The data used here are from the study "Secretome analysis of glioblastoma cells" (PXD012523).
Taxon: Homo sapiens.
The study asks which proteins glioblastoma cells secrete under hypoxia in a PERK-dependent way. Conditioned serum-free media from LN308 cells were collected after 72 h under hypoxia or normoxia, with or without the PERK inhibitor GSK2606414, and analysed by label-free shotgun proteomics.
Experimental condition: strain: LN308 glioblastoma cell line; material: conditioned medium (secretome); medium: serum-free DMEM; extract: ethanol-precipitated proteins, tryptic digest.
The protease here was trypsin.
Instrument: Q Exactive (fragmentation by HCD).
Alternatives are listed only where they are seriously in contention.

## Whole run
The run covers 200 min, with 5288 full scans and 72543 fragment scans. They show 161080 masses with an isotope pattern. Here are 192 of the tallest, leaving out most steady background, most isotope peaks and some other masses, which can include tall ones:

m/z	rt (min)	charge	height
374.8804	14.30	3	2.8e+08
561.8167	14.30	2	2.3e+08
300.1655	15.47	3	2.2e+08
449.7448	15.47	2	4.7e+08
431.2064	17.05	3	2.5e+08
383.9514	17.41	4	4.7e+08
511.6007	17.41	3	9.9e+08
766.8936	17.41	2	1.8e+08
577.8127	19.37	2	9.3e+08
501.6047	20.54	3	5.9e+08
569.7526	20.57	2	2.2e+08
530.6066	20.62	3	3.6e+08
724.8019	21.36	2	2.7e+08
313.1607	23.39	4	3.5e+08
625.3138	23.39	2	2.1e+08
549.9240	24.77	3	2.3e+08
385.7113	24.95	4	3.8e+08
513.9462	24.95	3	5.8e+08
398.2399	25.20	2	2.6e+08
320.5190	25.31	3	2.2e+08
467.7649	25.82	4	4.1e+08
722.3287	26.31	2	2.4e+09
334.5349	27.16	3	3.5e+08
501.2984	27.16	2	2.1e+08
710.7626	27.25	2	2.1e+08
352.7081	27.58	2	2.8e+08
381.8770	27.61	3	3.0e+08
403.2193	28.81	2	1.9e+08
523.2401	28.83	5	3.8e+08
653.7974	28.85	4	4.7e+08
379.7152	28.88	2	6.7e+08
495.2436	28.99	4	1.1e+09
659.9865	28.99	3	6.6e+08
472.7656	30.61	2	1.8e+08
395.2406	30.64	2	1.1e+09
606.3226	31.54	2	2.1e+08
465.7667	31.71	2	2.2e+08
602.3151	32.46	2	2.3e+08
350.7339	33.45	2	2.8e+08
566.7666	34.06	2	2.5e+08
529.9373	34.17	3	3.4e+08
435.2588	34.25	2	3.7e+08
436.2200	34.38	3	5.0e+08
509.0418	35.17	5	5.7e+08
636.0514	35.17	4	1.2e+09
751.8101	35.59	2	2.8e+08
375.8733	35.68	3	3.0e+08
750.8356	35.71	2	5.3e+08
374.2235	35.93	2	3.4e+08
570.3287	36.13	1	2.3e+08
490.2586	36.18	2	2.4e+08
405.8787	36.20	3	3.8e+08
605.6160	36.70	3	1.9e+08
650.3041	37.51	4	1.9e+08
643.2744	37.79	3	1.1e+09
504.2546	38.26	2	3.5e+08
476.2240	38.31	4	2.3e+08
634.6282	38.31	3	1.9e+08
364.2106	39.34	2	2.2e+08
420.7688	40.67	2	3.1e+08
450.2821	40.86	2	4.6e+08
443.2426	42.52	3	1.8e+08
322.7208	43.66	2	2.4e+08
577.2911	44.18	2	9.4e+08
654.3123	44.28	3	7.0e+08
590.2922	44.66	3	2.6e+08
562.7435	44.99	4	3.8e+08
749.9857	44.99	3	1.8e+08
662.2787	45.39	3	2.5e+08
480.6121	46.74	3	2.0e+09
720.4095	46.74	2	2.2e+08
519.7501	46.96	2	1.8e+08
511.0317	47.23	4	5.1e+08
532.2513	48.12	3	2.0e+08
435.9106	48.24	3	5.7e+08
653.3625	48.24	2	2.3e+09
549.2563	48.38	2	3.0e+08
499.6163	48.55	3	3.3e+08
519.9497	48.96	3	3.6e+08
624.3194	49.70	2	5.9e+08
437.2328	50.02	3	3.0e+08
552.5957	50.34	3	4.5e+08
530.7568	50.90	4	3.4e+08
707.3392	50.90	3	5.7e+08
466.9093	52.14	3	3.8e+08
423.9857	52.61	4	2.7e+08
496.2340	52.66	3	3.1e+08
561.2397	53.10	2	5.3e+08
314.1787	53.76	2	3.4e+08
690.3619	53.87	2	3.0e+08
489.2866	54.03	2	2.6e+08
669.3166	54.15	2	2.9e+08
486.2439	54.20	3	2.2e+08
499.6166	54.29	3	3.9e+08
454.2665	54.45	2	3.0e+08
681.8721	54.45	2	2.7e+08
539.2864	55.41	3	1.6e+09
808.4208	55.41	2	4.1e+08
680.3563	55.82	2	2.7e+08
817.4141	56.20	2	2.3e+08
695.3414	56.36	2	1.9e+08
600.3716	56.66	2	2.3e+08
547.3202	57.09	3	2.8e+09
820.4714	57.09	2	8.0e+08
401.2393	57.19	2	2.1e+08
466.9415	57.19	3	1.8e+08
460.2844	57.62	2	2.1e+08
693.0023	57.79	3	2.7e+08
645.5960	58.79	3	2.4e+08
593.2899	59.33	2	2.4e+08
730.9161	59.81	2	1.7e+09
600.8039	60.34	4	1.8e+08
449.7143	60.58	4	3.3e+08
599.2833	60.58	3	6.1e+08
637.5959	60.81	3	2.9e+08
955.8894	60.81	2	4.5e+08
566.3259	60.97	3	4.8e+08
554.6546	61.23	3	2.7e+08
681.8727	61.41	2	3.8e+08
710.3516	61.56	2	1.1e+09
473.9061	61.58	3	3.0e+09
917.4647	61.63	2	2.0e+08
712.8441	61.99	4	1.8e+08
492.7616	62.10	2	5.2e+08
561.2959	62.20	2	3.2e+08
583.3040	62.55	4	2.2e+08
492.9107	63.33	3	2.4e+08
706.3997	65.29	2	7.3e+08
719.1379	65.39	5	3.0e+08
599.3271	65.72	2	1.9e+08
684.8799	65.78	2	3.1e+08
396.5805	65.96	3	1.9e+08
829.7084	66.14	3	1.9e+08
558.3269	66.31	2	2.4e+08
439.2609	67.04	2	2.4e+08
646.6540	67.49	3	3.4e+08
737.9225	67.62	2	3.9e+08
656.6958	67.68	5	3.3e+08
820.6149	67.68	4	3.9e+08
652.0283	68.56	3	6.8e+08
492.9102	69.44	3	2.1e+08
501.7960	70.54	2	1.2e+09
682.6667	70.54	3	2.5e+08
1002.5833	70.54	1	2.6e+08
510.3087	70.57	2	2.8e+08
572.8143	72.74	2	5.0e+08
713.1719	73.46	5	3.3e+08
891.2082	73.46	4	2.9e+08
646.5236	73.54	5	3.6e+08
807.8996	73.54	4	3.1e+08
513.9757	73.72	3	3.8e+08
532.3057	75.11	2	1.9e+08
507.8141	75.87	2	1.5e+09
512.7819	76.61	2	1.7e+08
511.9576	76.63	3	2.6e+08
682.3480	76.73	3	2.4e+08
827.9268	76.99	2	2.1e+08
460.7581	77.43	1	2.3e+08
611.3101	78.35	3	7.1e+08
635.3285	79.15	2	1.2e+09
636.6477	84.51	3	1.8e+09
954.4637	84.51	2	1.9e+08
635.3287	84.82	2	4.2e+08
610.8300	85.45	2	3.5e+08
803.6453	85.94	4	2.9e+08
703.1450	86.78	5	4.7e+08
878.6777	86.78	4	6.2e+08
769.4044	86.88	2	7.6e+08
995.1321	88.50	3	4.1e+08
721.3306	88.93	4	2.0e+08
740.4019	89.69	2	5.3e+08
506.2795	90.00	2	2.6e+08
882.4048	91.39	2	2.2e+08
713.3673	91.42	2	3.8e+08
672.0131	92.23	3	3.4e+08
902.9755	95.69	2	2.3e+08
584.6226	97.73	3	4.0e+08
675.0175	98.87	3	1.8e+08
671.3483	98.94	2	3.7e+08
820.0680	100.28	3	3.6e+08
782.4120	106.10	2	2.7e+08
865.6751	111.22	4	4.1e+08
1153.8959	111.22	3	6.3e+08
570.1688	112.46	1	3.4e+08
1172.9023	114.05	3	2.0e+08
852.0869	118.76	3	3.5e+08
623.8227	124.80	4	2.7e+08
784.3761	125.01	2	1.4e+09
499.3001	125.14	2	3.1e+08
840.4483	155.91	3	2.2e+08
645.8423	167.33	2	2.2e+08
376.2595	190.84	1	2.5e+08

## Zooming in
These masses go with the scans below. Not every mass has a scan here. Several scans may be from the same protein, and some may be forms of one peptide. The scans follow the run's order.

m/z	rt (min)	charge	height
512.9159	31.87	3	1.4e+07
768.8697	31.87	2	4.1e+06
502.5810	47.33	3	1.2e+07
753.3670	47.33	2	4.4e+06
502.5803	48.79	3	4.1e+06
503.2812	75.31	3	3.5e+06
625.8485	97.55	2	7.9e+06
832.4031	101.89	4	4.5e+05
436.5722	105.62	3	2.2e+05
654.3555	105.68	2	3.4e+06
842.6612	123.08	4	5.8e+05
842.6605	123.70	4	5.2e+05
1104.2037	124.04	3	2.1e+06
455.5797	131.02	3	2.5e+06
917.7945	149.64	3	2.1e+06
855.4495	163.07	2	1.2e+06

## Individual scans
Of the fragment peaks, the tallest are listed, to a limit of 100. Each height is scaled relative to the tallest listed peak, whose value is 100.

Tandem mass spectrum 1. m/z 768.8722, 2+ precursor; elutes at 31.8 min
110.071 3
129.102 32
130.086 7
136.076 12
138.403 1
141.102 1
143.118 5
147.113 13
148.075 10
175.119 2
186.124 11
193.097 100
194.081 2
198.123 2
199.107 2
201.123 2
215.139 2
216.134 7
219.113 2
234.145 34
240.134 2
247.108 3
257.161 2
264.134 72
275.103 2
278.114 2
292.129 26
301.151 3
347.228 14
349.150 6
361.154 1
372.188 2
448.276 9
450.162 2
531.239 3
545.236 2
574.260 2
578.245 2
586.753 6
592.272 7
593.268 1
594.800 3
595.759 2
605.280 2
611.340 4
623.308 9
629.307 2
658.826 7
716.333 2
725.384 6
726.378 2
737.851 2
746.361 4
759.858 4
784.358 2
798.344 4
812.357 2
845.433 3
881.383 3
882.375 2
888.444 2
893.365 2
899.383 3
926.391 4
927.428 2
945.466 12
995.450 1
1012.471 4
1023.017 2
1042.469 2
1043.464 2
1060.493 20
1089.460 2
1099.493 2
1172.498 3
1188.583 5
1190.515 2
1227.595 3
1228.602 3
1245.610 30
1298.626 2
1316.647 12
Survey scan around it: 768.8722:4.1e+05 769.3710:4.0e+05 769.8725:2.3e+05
Ions assigned: y1 (147.11), y2 (234.15), y3 (347.23), y4 (448.28), y5 (611.34), y6 (725.38), y7 (888.44), y8 (945.47), y9 (1060.49), y10 (1188.58), y10(2+) (594.80), y11 (1245.61), y11(2+) (623.31), y12 (1316.65), y12(2+) (658.83), b2 (292.13), b3 (349.15), b5 (592.27), b7 (812.36), b8 (926.39), b9 (1089.46), b9(2+) (545.24), b10 (1190.52), b10(2+) (595.76), y1-18 (129.10), y1-17 (130.09), y2-18 (216.13), y9-17 (1043.46), y11-18 (1227.60), y12-18 (1298.63), b5-18 (574.26), b10-18 (1172.50), b10-18(2+) (586.75), a1 (193.10), a2 (264.13), a7 (784.36), parent-18(2+) (759.86), GK internal (186.12), LS internal (201.12), TL internal (215.14), AGK internal (257.16), YN internal (278.11), GKD internal (301.15), AGKD internal (372.19), DGYN internal (450.16), imm(Y) (136.08), y11-18+i (1228.60)
Match: (cam)-YAGKDGYNYTLSK (0.70)
From: Protein S100-A11 (S100A11, P31949), if the peptide is right

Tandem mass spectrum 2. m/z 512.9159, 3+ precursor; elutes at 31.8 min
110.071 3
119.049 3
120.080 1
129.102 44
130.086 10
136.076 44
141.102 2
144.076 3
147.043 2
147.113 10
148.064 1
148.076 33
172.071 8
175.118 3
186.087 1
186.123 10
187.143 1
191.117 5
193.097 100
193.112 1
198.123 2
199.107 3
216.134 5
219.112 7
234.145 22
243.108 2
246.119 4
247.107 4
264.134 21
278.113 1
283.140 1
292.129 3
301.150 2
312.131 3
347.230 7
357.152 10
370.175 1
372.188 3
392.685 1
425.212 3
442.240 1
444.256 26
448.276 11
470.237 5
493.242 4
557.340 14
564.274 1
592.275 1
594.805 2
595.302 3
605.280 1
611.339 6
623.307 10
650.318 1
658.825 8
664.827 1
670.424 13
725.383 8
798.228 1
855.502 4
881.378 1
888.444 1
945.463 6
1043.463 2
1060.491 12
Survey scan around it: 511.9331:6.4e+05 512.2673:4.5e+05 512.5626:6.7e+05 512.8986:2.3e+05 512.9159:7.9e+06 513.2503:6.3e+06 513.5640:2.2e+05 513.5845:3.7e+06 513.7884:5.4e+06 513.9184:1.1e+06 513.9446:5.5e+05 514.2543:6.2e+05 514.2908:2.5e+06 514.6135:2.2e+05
Ions assigned: y1 (147.11), y2 (234.15), y3 (347.23), y4 (448.28), y5 (611.34), y6 (725.38), y7 (888.44), y8 (945.46), y9 (1060.49), y11(2+) (623.31), y12(2+) (658.83), b2 (292.13), b5 (592.28), y1-18 (129.10), y1-17 (130.09), y2-18 (216.13), y9-17 (1043.46), y12-17(2+) (650.32), a1 (193.10), a2 (264.13), a5 (564.27), GK internal (186.12), YN internal (278.11), GKD internal (301.15), AGKD internal (372.19), imm(Y) (136.08)
Match: (cam)-YAGKDGYNYTLSK (0.85)
From: Protein S100-A11 (S100A11, P31949)

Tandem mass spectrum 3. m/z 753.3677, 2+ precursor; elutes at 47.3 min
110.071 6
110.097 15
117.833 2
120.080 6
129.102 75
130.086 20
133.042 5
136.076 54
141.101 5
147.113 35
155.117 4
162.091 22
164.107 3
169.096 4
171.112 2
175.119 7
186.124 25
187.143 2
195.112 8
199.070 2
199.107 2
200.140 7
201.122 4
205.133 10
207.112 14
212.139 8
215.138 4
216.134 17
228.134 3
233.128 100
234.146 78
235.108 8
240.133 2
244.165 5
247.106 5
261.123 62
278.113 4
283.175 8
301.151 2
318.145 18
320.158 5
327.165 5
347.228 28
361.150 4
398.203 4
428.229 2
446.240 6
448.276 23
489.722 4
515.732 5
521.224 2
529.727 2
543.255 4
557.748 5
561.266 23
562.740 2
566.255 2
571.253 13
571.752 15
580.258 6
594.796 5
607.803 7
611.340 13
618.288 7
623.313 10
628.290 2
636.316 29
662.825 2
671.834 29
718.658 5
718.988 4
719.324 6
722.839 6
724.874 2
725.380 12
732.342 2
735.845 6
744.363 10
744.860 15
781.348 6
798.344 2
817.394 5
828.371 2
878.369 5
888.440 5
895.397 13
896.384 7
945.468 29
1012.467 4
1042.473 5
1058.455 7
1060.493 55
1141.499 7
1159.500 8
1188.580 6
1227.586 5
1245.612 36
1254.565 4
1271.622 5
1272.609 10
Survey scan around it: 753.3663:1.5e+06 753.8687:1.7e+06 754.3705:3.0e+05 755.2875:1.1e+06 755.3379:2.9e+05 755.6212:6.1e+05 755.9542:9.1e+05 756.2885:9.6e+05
Ions assigned: nothing assigned
Match: unknown

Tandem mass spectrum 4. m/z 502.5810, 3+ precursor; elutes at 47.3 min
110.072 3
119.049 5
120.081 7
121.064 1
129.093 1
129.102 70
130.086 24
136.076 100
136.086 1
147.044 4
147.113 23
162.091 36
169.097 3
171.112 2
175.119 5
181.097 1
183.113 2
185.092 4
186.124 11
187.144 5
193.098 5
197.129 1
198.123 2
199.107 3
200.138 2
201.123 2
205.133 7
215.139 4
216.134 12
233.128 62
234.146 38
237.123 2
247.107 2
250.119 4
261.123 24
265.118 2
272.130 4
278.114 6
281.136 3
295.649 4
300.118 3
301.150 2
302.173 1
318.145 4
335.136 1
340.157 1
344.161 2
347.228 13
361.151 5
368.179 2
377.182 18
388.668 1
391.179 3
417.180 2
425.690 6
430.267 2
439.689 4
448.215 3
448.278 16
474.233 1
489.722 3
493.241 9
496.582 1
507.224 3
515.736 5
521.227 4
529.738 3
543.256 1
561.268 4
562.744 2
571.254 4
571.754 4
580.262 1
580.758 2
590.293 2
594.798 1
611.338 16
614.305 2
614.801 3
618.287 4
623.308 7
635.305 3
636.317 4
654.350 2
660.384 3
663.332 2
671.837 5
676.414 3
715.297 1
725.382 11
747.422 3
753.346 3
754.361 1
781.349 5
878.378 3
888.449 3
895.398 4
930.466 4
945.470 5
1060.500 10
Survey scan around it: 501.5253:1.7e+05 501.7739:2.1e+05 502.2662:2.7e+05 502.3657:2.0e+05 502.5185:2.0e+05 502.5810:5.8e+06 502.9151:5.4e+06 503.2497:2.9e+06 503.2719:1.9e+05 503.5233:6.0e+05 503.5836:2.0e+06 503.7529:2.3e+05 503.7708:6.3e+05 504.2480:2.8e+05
Ions assigned: y1 (147.11), y2 (234.15), y3 (347.23), y4 (448.28), y5 (611.34), y6 (725.38), y7 (888.45), y8 (945.47), y9 (1060.50), y10(2+) (594.80), y11(2+) (623.31), b2 (261.12), b3 (318.15), b5 (561.27), b5(2+) (281.14), b6 (618.29), b7 (781.35), b7(2+) (391.18), b8 (895.40), b9(2+) (529.74), b10(2+) (580.26), y1-18 (129.10), y1-17 (130.09), y2-18 (216.13), y4-18 (430.27), y11-18(2+) (614.31), y11-17(2+) (614.80), b5-18 (543.26), b5-18(2+) (272.13), b8-17 (878.38), b8-17(2+) (439.69), b9-17(2+) (521.23), b10-18(2+) (571.25), a1 (162.09), a2 (233.13), a6 (590.29), parent-18(3+) (496.58), LS-18 internal (183.11), GK internal (186.12), TL-28 internal (187.14), TL-18 internal (197.13), LS internal (201.12), TL internal (215.14), YT-28 internal (237.12), YT-18 internal (247.11), YN-28 internal (250.12), YT internal (265.12), YN internal (278.11), GKD internal (301.15), TLS internal (302.17), GYN internal (335.14), imm(Y) (136.08), b10-18(2+)+i (571.75)
Match: (+26)-YAGKDGYNYTLSK (0.30)
From: Protein S100-A11 (S100A11, P31949), if the peptide is right

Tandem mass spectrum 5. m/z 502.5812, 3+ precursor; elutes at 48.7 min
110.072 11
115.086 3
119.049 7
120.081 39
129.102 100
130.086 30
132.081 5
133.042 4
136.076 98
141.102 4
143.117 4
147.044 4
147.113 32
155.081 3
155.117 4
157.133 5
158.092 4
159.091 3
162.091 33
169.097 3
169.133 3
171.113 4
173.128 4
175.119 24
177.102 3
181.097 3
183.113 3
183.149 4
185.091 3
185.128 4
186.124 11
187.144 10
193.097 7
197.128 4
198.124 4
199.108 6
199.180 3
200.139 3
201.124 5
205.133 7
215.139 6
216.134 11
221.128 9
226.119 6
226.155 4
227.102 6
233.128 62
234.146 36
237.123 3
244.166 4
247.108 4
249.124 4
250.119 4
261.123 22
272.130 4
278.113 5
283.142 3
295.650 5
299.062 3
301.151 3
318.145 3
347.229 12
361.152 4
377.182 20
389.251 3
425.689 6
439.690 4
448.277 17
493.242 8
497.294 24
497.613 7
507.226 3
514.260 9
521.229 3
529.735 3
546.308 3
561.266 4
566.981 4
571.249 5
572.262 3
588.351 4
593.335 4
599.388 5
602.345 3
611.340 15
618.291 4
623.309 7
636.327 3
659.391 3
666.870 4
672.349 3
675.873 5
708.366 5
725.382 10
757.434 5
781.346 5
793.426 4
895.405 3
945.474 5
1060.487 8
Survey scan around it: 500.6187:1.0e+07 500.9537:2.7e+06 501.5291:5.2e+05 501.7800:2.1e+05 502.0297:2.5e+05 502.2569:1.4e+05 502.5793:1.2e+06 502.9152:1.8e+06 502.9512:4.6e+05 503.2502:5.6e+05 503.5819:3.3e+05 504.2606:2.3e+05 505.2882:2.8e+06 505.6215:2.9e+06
Relative to scan 2, the neutral mass is about 31.00 Da lighter. The peaks in common include that scan's y2, y3, y4, y5, y6, y8, y9 and y11(2+). Moved by the same mass: scan 2's b2 to 261.12, b5 to 561.27.
Ions assigned: y1 (147.11), y2 (234.15), y3 (347.23), y4 (448.28), y5 (611.34), y6 (725.38), y8 (945.47), y9 (1060.49), y11(2+) (623.31), b2 (261.12), b3 (318.15), b5 (561.27), b6 (618.29), b7 (781.35), b8 (895.41), b9(2+) (529.74), y1-18 (129.10), y1-17 (130.09), y2-18 (216.13), y5-18 (593.34), b5-18(2+) (272.13), b8-17(2+) (439.69), b10-18(2+) (571.25), a1 (162.09), a2 (233.13), LS-28 internal (173.13), LS-18 internal (183.11), GK internal (186.12), TL-28 internal (187.14), TL-18 internal (197.13), LS internal (201.12), TL internal (215.14), YN-28 internal (250.12), YN internal (278.11), GKD internal (301.15), imm(Y) (136.08)
Match: (+26)-YAGKDGYNYTLSK (0.80)
From: Protein S100-A11 (S100A11, P31949), if the peptide is right

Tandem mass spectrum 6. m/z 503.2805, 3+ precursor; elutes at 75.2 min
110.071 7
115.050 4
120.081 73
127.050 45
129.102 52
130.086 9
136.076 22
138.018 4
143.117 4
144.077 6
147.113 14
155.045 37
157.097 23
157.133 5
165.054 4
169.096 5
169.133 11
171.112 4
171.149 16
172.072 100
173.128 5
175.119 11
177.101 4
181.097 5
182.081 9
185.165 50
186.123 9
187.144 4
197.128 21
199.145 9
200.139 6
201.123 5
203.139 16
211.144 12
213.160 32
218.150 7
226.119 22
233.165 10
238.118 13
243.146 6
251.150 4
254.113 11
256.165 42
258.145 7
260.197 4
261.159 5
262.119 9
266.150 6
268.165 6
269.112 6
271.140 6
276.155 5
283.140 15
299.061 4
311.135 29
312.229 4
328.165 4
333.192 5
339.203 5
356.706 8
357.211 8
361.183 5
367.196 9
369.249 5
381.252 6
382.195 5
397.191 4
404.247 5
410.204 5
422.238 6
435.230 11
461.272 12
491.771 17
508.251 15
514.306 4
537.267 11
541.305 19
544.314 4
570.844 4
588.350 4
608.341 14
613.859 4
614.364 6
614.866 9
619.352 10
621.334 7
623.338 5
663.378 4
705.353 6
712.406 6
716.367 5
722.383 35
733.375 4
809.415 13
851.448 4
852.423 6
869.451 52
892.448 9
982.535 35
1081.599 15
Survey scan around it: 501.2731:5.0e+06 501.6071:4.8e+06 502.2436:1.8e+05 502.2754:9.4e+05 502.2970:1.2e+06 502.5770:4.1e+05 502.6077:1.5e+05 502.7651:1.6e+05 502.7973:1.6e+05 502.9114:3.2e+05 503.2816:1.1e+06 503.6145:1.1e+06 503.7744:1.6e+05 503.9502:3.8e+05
Ions assigned: y1 (147.11), y2 (276.16), y3 (404.25), y4 (461.27), y5 (608.34), y6 (722.38), y7 (869.45), y7(2+) (435.23), y8 (982.54), y8(2+) (491.77), y9 (1081.60), y9(2+) (541.31), y11(2+) (619.35), b2 (172.07), b3 (271.14), b4 (328.17), y1-18 (129.10), y1-17 (130.09), y2-18 (258.15), y6-17 (705.35), y7-18 (851.45), y7-17 (852.42), b2-17 (155.05), b3-17 (254.11), b4-17 (311.14), b5-17 (410.20), a2 (144.08), a3 (243.15), VG internal (157.10), VV-28 internal (171.15), VL-28 internal (185.17), GK internal (186.12), VV internal (199.15), VL internal (213.16), LF-28 internal (233.17), VGV internal (256.17), LF internal (261.16), FN internal (262.12), VVL internal (312.23), FGK internal (333.19), GVVL internal (369.25), imm(F) (120.08)
Match: GNVGVVLFNFGKEK (0.99)
From: Deoxyuridine 5'-triphosphate nucleotidohydrolase, mitochondrial (DUT, P33316)

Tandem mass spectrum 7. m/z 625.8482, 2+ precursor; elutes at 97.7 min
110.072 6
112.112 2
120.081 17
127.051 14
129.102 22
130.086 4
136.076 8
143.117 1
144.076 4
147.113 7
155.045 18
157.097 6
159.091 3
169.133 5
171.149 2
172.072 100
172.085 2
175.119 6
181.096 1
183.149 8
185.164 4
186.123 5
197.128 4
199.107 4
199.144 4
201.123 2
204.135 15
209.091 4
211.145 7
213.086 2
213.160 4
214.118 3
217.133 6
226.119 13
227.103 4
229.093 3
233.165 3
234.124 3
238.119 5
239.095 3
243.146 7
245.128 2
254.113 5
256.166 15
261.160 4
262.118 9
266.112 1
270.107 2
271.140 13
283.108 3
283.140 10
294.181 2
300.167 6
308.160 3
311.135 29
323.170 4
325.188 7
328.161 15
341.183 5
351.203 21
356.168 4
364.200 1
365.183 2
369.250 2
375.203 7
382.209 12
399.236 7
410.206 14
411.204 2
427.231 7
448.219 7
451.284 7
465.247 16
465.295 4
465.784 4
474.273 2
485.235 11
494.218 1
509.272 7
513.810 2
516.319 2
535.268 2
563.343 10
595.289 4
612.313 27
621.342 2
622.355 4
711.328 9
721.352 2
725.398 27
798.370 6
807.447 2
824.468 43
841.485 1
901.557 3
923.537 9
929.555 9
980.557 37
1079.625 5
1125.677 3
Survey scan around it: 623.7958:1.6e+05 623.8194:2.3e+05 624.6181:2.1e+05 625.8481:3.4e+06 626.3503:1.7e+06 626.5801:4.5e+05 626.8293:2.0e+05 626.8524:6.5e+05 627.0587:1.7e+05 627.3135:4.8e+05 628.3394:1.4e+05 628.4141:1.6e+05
Relative to scan 6, this peptide measures about 257.14 Da lighter. Recurring here: scan 6's b2, b3, b4 and y1. Moved by the same mass: scan 6's y4 to 204.14 (y2 here), y5 to 351.20 (y3 here), y6 to 465.25 (y4 here), y7 to 612.31 (y5 here), y8 to 725.40 (y6 here).
Ions assigned: y1 (147.11), y2 (204.14), y3 (351.20), y4 (465.25), y5 (612.31), y6 (725.40), y7 (824.47), y8 (923.54), y9 (980.56), y10 (1079.63), b2 (172.07), b3 (271.14), b4 (328.16), b5 (427.23), y1-18 (129.10), y1-17 (130.09), y2-18 (186.12), y4-17 (448.22), y5-17 (595.29), y7-17 (807.45), b2-17 (155.05), b3-17 (254.11), b4-17 (311.14), b5-17 (410.21), b6-17 (509.27), b7-17 (622.36), a2 (144.08), a3 (243.15), a4 (300.17), a5 (399.24), VG internal (157.10), VV-28 internal (171.15), VL-28 internal (185.16), VV internal (199.14), VL internal (213.16), NV internal (214.12), LF-28 internal (233.17), FN-28 internal (234.12), VGV internal (256.17), LF internal (261.16), FN internal (262.12), GVVL internal (369.25), LFN internal (375.20), VLFN internal (474.27), imm(F) (120.08)
Match: GNVGVVLFNFGK (0.99)
From: Deoxyuridine 5'-triphosphate nucleotidohydrolase, mitochondrial (DUT, P33316)

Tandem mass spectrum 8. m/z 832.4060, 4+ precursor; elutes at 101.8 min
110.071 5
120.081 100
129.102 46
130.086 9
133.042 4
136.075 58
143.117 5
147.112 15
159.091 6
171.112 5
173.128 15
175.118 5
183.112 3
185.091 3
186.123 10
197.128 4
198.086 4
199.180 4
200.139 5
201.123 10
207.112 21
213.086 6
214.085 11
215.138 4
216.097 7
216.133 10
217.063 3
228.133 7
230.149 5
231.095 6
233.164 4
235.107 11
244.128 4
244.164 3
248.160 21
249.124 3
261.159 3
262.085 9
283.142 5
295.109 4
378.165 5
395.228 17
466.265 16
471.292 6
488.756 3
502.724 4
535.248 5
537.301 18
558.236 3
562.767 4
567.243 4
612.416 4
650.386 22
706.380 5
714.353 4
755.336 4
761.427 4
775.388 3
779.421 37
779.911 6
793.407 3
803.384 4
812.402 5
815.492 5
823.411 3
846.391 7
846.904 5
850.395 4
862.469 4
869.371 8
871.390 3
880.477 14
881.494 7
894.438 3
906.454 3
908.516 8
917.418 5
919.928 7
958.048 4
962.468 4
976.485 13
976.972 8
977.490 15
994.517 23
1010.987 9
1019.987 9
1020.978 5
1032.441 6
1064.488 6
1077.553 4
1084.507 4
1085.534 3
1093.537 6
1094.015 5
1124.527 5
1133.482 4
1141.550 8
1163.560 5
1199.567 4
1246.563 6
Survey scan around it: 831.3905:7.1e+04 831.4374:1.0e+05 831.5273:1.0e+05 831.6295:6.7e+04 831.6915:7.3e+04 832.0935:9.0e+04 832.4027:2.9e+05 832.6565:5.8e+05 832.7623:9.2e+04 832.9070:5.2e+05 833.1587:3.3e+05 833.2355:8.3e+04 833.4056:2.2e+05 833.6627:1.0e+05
Ions assigned: y1 (147.11), y2 (248.16), y3 (395.23), y4 (466.27), y5 (537.30), y6 (650.39), y7 (779.42), y8 (880.48), y9 (994.52), y10 (1141.55), b2 (235.11), b5 (535.25), b7 (755.34), b7(2+) (378.17), b8 (869.37), b9 (1032.44), b10 (1133.48), b10(2+) (567.24), b11 (1246.56), b15(2+) (846.39), b16(2+) (919.93), b17(2+) (976.49), b18(2+) (1019.99), b19(2+) (1093.54), y1-18 (129.10), y1-17 (130.09), y2-18 (230.15), y7-18 (761.43), y8-18 (862.47), y9-17 (977.49), y9-18(2+) (488.76), y10-64 (1077.55), y10-17 (1124.53), y10-17(2+) (562.77), b10-18(2+) (558.24), b18-18(2+) (1010.99), b19-18(2+) (1084.51), a2 (207.11), LS-28 internal (173.13), LS-18 internal (183.11), GK internal (186.12), TL-18 internal (197.13), NT-18 internal (198.09), LS internal (201.12), TE-18 internal (213.09), TL internal (215.14), NT internal (216.10), SK internal (216.13), TE internal (231.10), FL-28 internal (233.16), KD internal (244.13), FT internal (249.12), FL internal (261.16), M(ox)N internal (262.09), FM(ox) internal (295.11), imm(F) (120.08), imm(Y) (136.08)
Match: YAGKDGYNYTLSKTEFLSFM(ox)NTELAAFTK (0.99)
From: Protein S100-A11 (S100A11, P31949)

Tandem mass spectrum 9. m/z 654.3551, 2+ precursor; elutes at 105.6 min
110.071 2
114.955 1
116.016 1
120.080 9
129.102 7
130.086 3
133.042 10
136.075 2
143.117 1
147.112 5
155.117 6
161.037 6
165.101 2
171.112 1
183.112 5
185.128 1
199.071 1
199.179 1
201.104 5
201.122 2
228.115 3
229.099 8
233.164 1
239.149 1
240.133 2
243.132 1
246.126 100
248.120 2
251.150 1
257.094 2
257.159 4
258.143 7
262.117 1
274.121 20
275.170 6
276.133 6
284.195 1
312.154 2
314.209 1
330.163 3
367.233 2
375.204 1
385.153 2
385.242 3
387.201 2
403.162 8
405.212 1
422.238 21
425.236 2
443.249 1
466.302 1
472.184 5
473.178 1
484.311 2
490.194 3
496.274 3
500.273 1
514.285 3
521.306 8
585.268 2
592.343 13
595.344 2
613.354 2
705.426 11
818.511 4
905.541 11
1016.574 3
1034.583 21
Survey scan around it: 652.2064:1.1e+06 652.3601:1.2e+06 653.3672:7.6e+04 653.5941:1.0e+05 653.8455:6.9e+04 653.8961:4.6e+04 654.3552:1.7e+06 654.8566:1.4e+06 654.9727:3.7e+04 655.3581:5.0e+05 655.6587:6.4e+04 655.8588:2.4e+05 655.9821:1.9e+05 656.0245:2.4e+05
Ions assigned: y1 (147.11), y2 (275.17), y3 (422.24), y4 (521.31), y5 (592.34), y6 (705.43), y7 (818.51), y8 (905.54), y9 (1034.58), b2 (274.12), b3 (403.16), b4 (490.19), y1-18 (129.10), y1-17 (130.09), y2-18 (257.16), y2-17 (258.14), y3-17 (405.21), y9-18 (1016.57), b3-18 (385.15), b4-18 (472.18), b5-18 (585.27), a1 (133.04), a2 (246.13), AV-28 internal (143.12), AV internal (171.11), SL-18 internal (183.11), IA internal (185.13), SL internal (201.12), IE internal (243.13), FQ internal (276.13), IAV internal (284.20), IES-18 internal (312.15), IES internal (330.16), SLIA internal (385.24), IESL internal (443.25), imm(F) (120.08)
Match: C(cam)IESLIAVFQK (0.99)
From: Protein S100-A11 (S100A11, P31949)

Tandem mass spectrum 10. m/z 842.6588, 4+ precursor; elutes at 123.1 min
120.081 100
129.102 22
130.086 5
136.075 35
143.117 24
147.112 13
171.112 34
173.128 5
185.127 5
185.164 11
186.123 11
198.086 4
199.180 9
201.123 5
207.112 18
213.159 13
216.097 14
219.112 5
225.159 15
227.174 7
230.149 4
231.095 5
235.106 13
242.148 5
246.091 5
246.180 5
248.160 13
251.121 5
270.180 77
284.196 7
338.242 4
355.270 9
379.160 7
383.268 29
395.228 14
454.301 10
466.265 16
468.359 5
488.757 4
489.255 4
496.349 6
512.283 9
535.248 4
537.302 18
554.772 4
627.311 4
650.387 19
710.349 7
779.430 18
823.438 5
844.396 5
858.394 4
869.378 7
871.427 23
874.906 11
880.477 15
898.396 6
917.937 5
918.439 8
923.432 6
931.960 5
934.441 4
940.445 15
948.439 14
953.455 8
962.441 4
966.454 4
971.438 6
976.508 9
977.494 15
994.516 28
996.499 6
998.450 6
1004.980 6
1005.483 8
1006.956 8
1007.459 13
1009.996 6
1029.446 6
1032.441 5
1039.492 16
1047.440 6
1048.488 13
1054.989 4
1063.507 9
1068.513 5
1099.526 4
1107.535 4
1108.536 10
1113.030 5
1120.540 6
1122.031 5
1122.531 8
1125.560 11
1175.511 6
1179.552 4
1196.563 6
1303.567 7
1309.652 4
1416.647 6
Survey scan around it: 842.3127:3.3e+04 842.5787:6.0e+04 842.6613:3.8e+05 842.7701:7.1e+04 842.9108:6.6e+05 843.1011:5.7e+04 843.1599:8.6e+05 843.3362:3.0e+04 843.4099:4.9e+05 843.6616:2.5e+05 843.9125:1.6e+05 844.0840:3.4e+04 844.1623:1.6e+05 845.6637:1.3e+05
Against scan 8, this peptide measures about 41.01 Da heavier. Shared peaks include that scan's y2, y3, y4, y5, y6, y7, y8 and y9.
Ions assigned: y1 (147.11), y2 (248.16), y3 (395.23), y4 (466.27), y5 (537.30), y6 (650.39), y7 (779.43), y8 (880.48), y9 (994.52), y10 (1125.56), b2 (235.11), b5 (535.25), b8 (869.38), b9 (1032.44), b15(2+) (874.91), b16(2+) (948.44), b17(2+) (1004.98), b18(2+) (1048.49), b19(2+) (1122.03), y1-18 (129.10), y1-17 (130.09), y2-18 (230.15), y9-18 (976.51), y9-17 (977.49), y9-18(2+) (488.76), y9-17(2+) (489.26), y10-18 (1107.54), y10-17 (1108.54), y10-17(2+) (554.77), b18-18(2+) (1039.49), b19-18(2+) (1113.03), a2 (207.11), LS-28 internal (173.13), LA internal (185.13), GK internal (186.12), NT-18 internal (198.09), LS internal (201.12), NT internal (216.10), AF internal (219.11), TE internal (231.10), MN internal (246.09), NYT internal (379.16), imm(F) (120.08), imm(Y) (136.08), b17(2+)+i (1005.48), b19(2+)+i (1122.53)
Match: YAGKDGYNYTLSK(cam)TEFLSFMNTELAAFTK (0.50) / YAGKDGYNYTLSKTE(cam)FLSFMNTELAAFTK (0.20)
These differ only in where the modification sits.
From: Protein S100-A11 (S100A11, P31949), if the peptide is right

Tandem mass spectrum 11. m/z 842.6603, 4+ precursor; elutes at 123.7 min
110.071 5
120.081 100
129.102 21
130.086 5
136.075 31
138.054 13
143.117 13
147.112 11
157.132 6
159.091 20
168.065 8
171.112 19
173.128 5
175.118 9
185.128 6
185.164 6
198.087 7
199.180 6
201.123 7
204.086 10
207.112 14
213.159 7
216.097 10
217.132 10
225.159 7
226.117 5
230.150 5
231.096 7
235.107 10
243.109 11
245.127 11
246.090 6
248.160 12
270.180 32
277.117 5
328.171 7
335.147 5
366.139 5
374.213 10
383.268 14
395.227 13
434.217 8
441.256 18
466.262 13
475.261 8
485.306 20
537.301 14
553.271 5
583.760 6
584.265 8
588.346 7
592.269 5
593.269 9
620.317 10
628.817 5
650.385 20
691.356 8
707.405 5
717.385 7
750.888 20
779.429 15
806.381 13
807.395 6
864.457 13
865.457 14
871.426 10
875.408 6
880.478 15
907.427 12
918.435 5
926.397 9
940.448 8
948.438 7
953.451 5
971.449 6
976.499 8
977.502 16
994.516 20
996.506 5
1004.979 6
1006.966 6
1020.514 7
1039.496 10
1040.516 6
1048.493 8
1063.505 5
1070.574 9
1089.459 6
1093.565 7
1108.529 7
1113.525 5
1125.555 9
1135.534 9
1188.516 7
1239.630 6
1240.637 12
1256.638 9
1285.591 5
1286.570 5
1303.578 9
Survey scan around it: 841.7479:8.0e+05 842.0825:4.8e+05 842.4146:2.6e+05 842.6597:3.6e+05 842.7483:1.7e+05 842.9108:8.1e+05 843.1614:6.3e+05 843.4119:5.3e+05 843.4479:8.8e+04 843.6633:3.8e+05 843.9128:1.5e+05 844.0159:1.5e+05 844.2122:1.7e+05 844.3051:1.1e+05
Ions assigned: y1 (147.11), y2 (248.16), y3 (395.23), y4 (466.26), y5 (537.30), y6 (650.39), y7 (779.43), y8 (880.48), y9 (994.52), y10 (1125.56), b5 (592.27), b8 (926.40), b9 (1089.46), b16(2+) (948.44), b17(2+) (1004.98), b18(2+) (1048.49), y1-18 (129.10), y1-17 (130.09), y2-18 (230.15), y9-18 (976.50), y10-17 (1108.53), b11-17 (1286.57), b18-18(2+) (1039.50), b19-17(2+) (1113.53), imm(F) (120.08), imm(Y) (136.08)
Match: (cam)-YAGKDGYNYTLSKTEFLSFMNTELAAFTK (0.35) / YAGK(cam)DGYNYTLSKTEFLSFMNTELAAFTK (0.30) / YAGKD(cam)GYNYTLSKTEFLSFMNTELAAFTK (0.05)
These differ only in where the modification sits.
From: Protein S100-A11 (S100A11, P31949), if the peptide is right

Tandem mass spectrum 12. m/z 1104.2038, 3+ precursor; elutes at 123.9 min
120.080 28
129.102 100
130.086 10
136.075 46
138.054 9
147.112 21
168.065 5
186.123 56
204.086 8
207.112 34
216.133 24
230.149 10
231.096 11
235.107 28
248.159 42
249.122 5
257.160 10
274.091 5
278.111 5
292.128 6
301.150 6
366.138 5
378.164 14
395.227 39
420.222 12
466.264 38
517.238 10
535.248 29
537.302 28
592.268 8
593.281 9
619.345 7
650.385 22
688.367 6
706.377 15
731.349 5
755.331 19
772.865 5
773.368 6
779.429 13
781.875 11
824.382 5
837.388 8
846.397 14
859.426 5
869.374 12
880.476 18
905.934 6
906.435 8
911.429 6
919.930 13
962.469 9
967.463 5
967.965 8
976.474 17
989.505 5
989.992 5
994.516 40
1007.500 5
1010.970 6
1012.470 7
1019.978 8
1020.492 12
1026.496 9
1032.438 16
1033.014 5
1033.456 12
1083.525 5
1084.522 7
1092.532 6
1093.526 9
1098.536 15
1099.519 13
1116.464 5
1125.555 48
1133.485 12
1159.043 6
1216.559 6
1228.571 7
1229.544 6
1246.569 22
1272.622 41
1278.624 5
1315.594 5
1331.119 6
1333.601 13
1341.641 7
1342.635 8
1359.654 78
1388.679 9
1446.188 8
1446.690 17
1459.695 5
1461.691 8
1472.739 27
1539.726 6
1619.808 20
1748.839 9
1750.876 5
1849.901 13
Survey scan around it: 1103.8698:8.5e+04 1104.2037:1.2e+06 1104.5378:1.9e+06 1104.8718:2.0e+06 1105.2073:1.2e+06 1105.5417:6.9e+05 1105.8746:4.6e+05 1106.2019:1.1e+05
Against scan 8, this peptide measures about 16.01 Da lighter. Recurring here: that scan's y2, y3, y4, y5, y6, y7, y8 and y9. Moved by the same mass: scan 8's y10 to 1125.56.
Ions assigned: y1 (147.11), y2 (248.16), y3 (395.23), y4 (466.26), y5 (537.30), y6 (650.39), y7 (779.43), y8 (880.48), y9 (994.52), y10 (1125.56), y11 (1272.62), y12 (1359.65), y13 (1472.74), y14 (1619.81), y15 (1748.84), y16 (1849.90), y17(2+) (989.51), y18(2+) (1033.01), y22(2+) (1278.62), y24(2+) (1388.68), y25(2+) (1446.19), b2 (235.11), b3 (292.13), b4 (420.22), b5 (535.25), b6 (592.27), b7 (755.33), b8 (869.37), b9 (1032.44), b10 (1133.49), b11 (1246.57), b12 (1333.60), b13 (1461.69), b13(2+) (731.35), b14(2+) (781.88), b15(2+) (846.40), b16(2+) (919.93), b17(2+) (976.47), b18(2+) (1019.98), b19(2+) (1093.53), b20(2+) (1159.04), b23(2+) (1331.12), y1-18 (129.10), y1-17 (130.09), y2-18 (230.15), y12-18 (1341.64), y12-17 (1342.64), b5-18 (517.24), b10-17 (1116.46), b11-17 (1229.54), b12-18 (1315.59), b14-18(2+) (772.87), b14-17(2+) (773.37), b15-18(2+) (837.39), b17-18(2+) (967.46), b17-17(2+) (967.97), b19-18(2+) (1084.52), a2 (207.11), GK internal (186.12), SK internal (216.13), TE internal (231.10), FT internal (249.12), AGK internal (257.16), YN internal (278.11), GKD internal (301.15), TEF internal (378.16), imm(F) (120.08), imm(Y) (136.08), y25(2+)+i (1446.69)
Match: YAGKDGYNYTLSKTEFLSFMNTELAAFTK (0.99)
From: Protein S100-A11 (S100A11, P31949)

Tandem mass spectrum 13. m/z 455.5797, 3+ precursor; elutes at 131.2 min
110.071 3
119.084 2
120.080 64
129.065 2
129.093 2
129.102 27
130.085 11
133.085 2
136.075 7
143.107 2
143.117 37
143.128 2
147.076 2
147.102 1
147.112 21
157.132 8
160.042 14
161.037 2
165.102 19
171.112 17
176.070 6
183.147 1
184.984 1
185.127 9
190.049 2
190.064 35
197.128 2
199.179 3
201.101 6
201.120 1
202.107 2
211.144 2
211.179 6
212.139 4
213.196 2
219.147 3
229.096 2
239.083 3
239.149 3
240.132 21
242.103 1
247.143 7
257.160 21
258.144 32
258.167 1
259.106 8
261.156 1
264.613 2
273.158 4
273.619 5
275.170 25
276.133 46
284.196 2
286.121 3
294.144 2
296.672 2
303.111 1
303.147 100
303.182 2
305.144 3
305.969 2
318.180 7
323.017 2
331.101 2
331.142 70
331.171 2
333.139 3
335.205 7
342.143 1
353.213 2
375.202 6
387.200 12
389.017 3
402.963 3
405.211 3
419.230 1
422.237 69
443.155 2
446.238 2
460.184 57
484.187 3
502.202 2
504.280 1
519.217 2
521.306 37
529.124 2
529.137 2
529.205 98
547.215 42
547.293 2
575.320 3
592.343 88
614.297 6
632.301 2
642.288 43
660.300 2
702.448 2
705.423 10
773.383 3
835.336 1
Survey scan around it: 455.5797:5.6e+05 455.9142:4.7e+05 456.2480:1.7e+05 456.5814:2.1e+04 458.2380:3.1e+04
Relative to scan 9, this peptide measures about 57.02 Da heavier. The peaks in common include that scan's y1, y2, y3, y4, y5 and y6. Moved by the same mass: scan 9's b2 to 331.14, b3 to 460.18, b4 to 547.22.
Ions assigned: y1 (147.11), y2 (275.17), y3 (422.24), y4 (521.31), y4(2+) (261.16), y5 (592.34), y5(2+) (296.67), y6 (705.42), y6(2+) (353.21), b2 (331.14), b3 (460.18), b4 (547.22), b5 (660.30), b6 (773.38), y1-18 (129.10), y1-17 (130.09), y2-18 (257.16), y2-17 (258.14), y3-17 (405.21), y4-17 (504.28), y5-17 (575.32), b4-18 (529.21), b5-18 (642.29), a1 (190.06), a2 (303.15), a4 (519.22), a5 (632.30), AV-28 internal (143.12), IA-28 internal (157.13), AV internal (171.11), IA internal (185.13), SL internal (201.12), VF-28 internal (219.15), VF internal (247.14), FQ internal (276.13), IAV internal (284.20), AVF internal (318.18), VFQ internal (375.20), AVFQ internal (446.24), imm(F) (120.08)
Match: (cam)-C(cam)IESLIAVFQK (0.75)
From: Protein S100-A11 (S100A11, P31949), if the peptide is right

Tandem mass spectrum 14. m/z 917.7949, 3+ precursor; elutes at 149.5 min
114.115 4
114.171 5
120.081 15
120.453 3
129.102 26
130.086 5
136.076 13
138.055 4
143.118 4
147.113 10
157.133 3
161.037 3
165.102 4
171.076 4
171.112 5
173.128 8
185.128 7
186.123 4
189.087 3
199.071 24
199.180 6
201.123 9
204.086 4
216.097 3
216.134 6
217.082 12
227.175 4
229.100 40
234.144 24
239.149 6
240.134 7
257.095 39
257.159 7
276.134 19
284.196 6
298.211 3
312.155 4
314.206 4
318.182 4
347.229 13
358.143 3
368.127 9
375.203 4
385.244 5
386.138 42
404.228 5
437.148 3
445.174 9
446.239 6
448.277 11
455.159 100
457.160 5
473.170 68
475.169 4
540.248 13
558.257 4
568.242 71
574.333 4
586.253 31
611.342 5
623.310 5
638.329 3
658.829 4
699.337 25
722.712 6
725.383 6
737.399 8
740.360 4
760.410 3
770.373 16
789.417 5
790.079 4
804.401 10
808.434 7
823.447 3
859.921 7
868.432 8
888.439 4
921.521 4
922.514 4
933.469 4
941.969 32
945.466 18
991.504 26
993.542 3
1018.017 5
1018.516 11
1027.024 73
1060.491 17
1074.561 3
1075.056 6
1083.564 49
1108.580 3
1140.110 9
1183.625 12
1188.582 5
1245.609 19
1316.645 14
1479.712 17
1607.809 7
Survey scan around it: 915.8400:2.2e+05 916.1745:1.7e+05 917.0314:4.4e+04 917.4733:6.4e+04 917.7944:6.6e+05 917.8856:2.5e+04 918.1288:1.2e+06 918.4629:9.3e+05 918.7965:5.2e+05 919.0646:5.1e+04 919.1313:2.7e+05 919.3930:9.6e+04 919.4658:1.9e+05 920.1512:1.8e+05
Relative to scan 2, this peptide measures about 1214.64 Da heavier. The peaks in common include that scan's y4, y5, y6, y7, y8, y9, y11(2+) and y12(2+).
Ions assigned: y1 (147.11), y2 (234.14), y3 (347.23), y4 (448.28), y5 (611.34), y6 (725.38), y7 (888.44), y8 (945.47), y9 (1060.49), y10 (1188.58), y11 (1245.61), y11(2+) (623.31), y12 (1316.65), y12(2+) (658.83), y13 (1479.71), y13(2+) (740.36), y14 (1607.81), y14(2+) (804.40), y15(2+) (868.43), y16(2+) (941.97), y17(2+) (991.50), y18(2+) (1027.02), y19(2+) (1083.56), y20(2+) (1140.11), y21(2+) (1183.63), y21(3+) (789.42), b2 (257.10), b3 (386.14), b4 (473.17), b5 (586.25), b6 (699.34), b7 (770.37), y1-18 (129.10), y1-17 (130.09), y2-18 (216.13), y15-17(2+) (859.92), y18-18(2+) (1018.02), y18-17(2+) (1018.52), y19-18(2+) (1074.56), y19-17(2+) (1075.06), b3-18 (368.13), b4-18 (455.16), b5-18 (568.24), a2 (229.10), a3 (358.14), a4 (445.17), a5 (558.26), AV-28 internal (143.12), IA-28 internal (157.13), AV internal (171.11), SL-28 internal (173.13), IA internal (185.13), GK internal (186.12), ES-28 internal (189.09), ES-18 internal (199.07), LI-28 internal (199.18), SL internal (201.12), ES internal (217.08), LI internal (227.18), QK internal (257.16), FQ internal (276.13), IAV internal (284.20), LIA internal (298.21), SLI internal (314.21), AVF internal (318.18), VFQ internal (375.20), SLIA internal (385.24), FQK internal (404.23), AVFQ internal (446.24), imm(F) (120.08), imm(Y) (136.08)
Match: C(pyrocam)IESLIAVFQKYAGKDGYNYTLSK (0.75)
From: Protein S100-A11 (S100A11, P31949), if the peptide is right

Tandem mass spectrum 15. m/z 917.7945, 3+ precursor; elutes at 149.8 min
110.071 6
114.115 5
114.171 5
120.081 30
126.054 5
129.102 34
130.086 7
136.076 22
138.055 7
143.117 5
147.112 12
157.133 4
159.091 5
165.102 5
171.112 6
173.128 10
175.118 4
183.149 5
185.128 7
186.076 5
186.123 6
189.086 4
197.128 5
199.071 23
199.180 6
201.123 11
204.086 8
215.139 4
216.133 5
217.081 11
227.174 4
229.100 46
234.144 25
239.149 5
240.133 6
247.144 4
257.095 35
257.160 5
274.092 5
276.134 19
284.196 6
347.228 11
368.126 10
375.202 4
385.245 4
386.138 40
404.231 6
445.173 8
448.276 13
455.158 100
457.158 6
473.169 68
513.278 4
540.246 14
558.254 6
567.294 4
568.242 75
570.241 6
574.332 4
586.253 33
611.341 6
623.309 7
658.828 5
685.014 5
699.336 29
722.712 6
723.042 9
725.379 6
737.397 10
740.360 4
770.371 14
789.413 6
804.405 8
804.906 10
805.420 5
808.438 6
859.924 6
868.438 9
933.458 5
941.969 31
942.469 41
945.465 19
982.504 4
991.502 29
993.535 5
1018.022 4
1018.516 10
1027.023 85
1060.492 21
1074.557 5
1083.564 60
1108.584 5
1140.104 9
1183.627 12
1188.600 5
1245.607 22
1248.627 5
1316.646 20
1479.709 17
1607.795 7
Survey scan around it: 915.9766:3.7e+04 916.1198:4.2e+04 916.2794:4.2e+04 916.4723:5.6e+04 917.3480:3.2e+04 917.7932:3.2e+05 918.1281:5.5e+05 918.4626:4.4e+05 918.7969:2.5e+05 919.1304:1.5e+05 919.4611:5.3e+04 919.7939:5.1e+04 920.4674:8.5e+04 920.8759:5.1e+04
Against scan 2, this peptide measures about 1214.64 Da heavier. Shared peaks include that scan's y3, y4, y5, y6, y8, y9, y11(2+) and y12(2+).
Ions assigned: y1 (147.11), y2 (234.14), y3 (347.23), y4 (448.28), y5 (611.34), y6 (725.38), y8 (945.47), y9 (1060.49), y11 (1245.61), y11(2+) (623.31), y12 (1316.65), y12(2+) (658.83), y13 (1479.71), y13(2+) (740.36), y14 (1607.80), y14(2+) (804.41), y15(2+) (868.44), y16(2+) (941.97), y17(2+) (991.50), y18(2+) (1027.02), y19(2+) (1083.56), y20(2+) (1140.10), y21(2+) (1183.63), y21(3+) (789.41), b2 (257.10), b3 (386.14), b4 (473.17), b5 (586.25), b6 (699.34), b7 (770.37), y1-18 (129.10), y1-17 (130.09), y2-18 (216.13), y15-17(2+) (859.92), y16-17(2+) (933.46), y17-18(2+) (982.50), y18-18(2+) (1018.02), y18-17(2+) (1018.52), y19-18(2+) (1074.56), b3-18 (368.13), b4-18 (455.16), b5-18 (568.24), a2 (229.10), a4 (445.17), a5 (558.25), AV-28 internal (143.12), IA-28 internal (157.13), AV internal (171.11), SL-28 internal (173.13), IA internal (185.13), GK internal (186.12), ES-28 internal (189.09), TL-18 internal (197.13), ES-18 internal (199.07), LI-28 internal (199.18), SL internal (201.12), TL internal (215.14), ES internal (217.08), LI internal (227.17), VF internal (247.14), QK internal (257.16), FQ internal (276.13), IAV internal (284.20), VFQ internal (375.20), SLIA internal (385.25), FQK internal (404.23), FQKY internal (567.29), imm(F) (120.08), imm(Y) (136.08), y14(2+)+i (804.91), y16(2+)+i (942.47)
Match: C(pyrocam)IESLIAVFQKYAGKDGYNYTLSK (0.75)
From: Protein S100-A11 (S100A11, P31949), if the peptide is right

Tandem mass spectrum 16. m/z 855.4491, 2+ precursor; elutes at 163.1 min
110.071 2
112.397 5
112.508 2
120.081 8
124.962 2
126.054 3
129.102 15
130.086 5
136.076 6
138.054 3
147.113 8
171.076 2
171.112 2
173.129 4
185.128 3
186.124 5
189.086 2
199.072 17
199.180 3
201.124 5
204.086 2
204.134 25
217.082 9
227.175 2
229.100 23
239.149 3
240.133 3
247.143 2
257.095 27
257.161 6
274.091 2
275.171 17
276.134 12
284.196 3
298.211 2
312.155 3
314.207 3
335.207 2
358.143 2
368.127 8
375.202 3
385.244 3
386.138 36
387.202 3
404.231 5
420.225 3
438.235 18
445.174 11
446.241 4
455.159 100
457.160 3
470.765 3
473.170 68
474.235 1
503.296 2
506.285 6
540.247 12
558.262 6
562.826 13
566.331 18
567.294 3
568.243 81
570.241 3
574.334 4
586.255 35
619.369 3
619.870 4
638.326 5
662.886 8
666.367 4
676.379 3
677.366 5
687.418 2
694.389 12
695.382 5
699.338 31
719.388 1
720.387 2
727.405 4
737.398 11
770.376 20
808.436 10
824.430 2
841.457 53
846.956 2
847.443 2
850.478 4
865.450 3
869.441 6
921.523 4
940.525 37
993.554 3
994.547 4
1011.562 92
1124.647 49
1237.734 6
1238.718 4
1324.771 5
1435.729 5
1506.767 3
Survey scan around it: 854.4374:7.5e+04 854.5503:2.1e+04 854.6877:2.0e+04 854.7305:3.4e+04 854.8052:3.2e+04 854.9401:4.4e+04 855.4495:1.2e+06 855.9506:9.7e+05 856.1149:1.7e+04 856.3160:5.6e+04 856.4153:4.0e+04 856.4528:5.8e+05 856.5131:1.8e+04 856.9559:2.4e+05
Ions assigned: y1 (147.11), y2 (204.13), y3 (275.17), y4 (438.24), y5 (566.33), y6 (694.39), y7 (841.46), y8 (940.53), y8(2+) (470.77), y9 (1011.56), y9(2+) (506.29), y10 (1124.65), y10(2+) (562.83), y11 (1237.73), y11(2+) (619.37), y12 (1324.77), y12(2+) (662.89), y13(2+) (727.41), b2 (257.10), b3 (386.14), b4 (473.17), b5 (586.26), b6 (699.34), b7 (770.38), b8 (869.44), b12 (1435.73), b13 (1506.77), y1-18 (129.10), y1-17 (130.09), y2-18 (186.12), y3-18 (257.16), y4-18 (420.23), y6-17 (677.37), y7-17 (824.43), b3-18 (368.13), b4-18 (455.16), b5-18 (568.24), a2 (229.10), a3 (358.14), a4 (445.17), a5 (558.26), AV internal (171.11), SL-28 internal (173.13), IA internal (185.13), ES-28 internal (189.09), ES-18 internal (199.07), LI-28 internal (199.18), SL internal (201.12), ES internal (217.08), LI internal (227.18), VF internal (247.14), FQ internal (276.13), IAV internal (284.20), LIA internal (298.21), SLI internal (314.21), VFQ internal (375.20), SLIA internal (385.24), FQK internal (404.23), AVFQ internal (446.24), VFQK internal (503.30), FQKY internal (567.29), imm(F) (120.08), imm(Y) (136.08), y11(2+)+i (619.87)
Match: C(pyrocam)IESLIAVFQKYAGK (0.75)
From: Protein S100-A11 (S100A11, P31949), if the peptide is right

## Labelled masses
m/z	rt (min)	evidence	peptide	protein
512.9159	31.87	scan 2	(cam)-YAGKDGYNYTLSK	S100A11
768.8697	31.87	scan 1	(cam)-YAGKDGYNYTLSK (uncertain)	S100A11, if the peptide is right
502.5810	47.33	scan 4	(+26)-YAGKDGYNYTLSK (only a guess)	S100A11, if the peptide is right
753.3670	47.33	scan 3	unlabelled	-
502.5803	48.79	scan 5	(+26)-YAGKDGYNYTLSK (uncertain)	S100A11, if the peptide is right
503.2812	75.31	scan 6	GNVGVVLFNFGKEK	DUT
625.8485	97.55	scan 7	GNVGVVLFNFGK	DUT
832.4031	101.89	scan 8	YAGKDGYNYTLSKTEFLSFM(ox)NTELAAFTK	S100A11
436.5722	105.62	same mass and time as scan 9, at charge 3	C(cam)IESLIAVFQK	S100A11
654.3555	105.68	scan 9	C(cam)IESLIAVFQK	S100A11
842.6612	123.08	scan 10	YAGKDGYNYTLSK(cam)TEFLSFMNTELAAFTK (uncertain)	S100A11, if the peptide is right
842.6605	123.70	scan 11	(cam)-YAGKDGYNYTLSKTEFLSFMNTELAAFTK (only a guess)	S100A11, if the peptide is right
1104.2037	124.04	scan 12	YAGKDGYNYTLSKTEFLSFMNTELAAFTK	S100A11
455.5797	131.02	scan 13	(cam)-C(cam)IESLIAVFQK (uncertain)	S100A11, if the peptide is right
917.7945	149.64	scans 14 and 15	C(pyrocam)IESLIAVFQKYAGKDGYNYTLSK (uncertain)	S100A11, if the peptide is right
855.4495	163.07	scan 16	C(pyrocam)IESLIAVFQKYAGK (uncertain)	S100A11, if the peptide is right

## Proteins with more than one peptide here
- Scans 2, 8, 9 and 12: 3 peptides of Protein S100-A11 (S100A11, P31949). These scans cover residues 13-52 of its 105 residues. Scans 1, 4, 5, 10, 11, 13, 14, 15 and 16 may belong here too.
- Scans 6 and 7: 2 peptides of Deoxyuridine 5'-triphosphate nucleotidohydrolase, mitochondrial (DUT, P33316). These scans cover residues 195-208 of its 252 residues.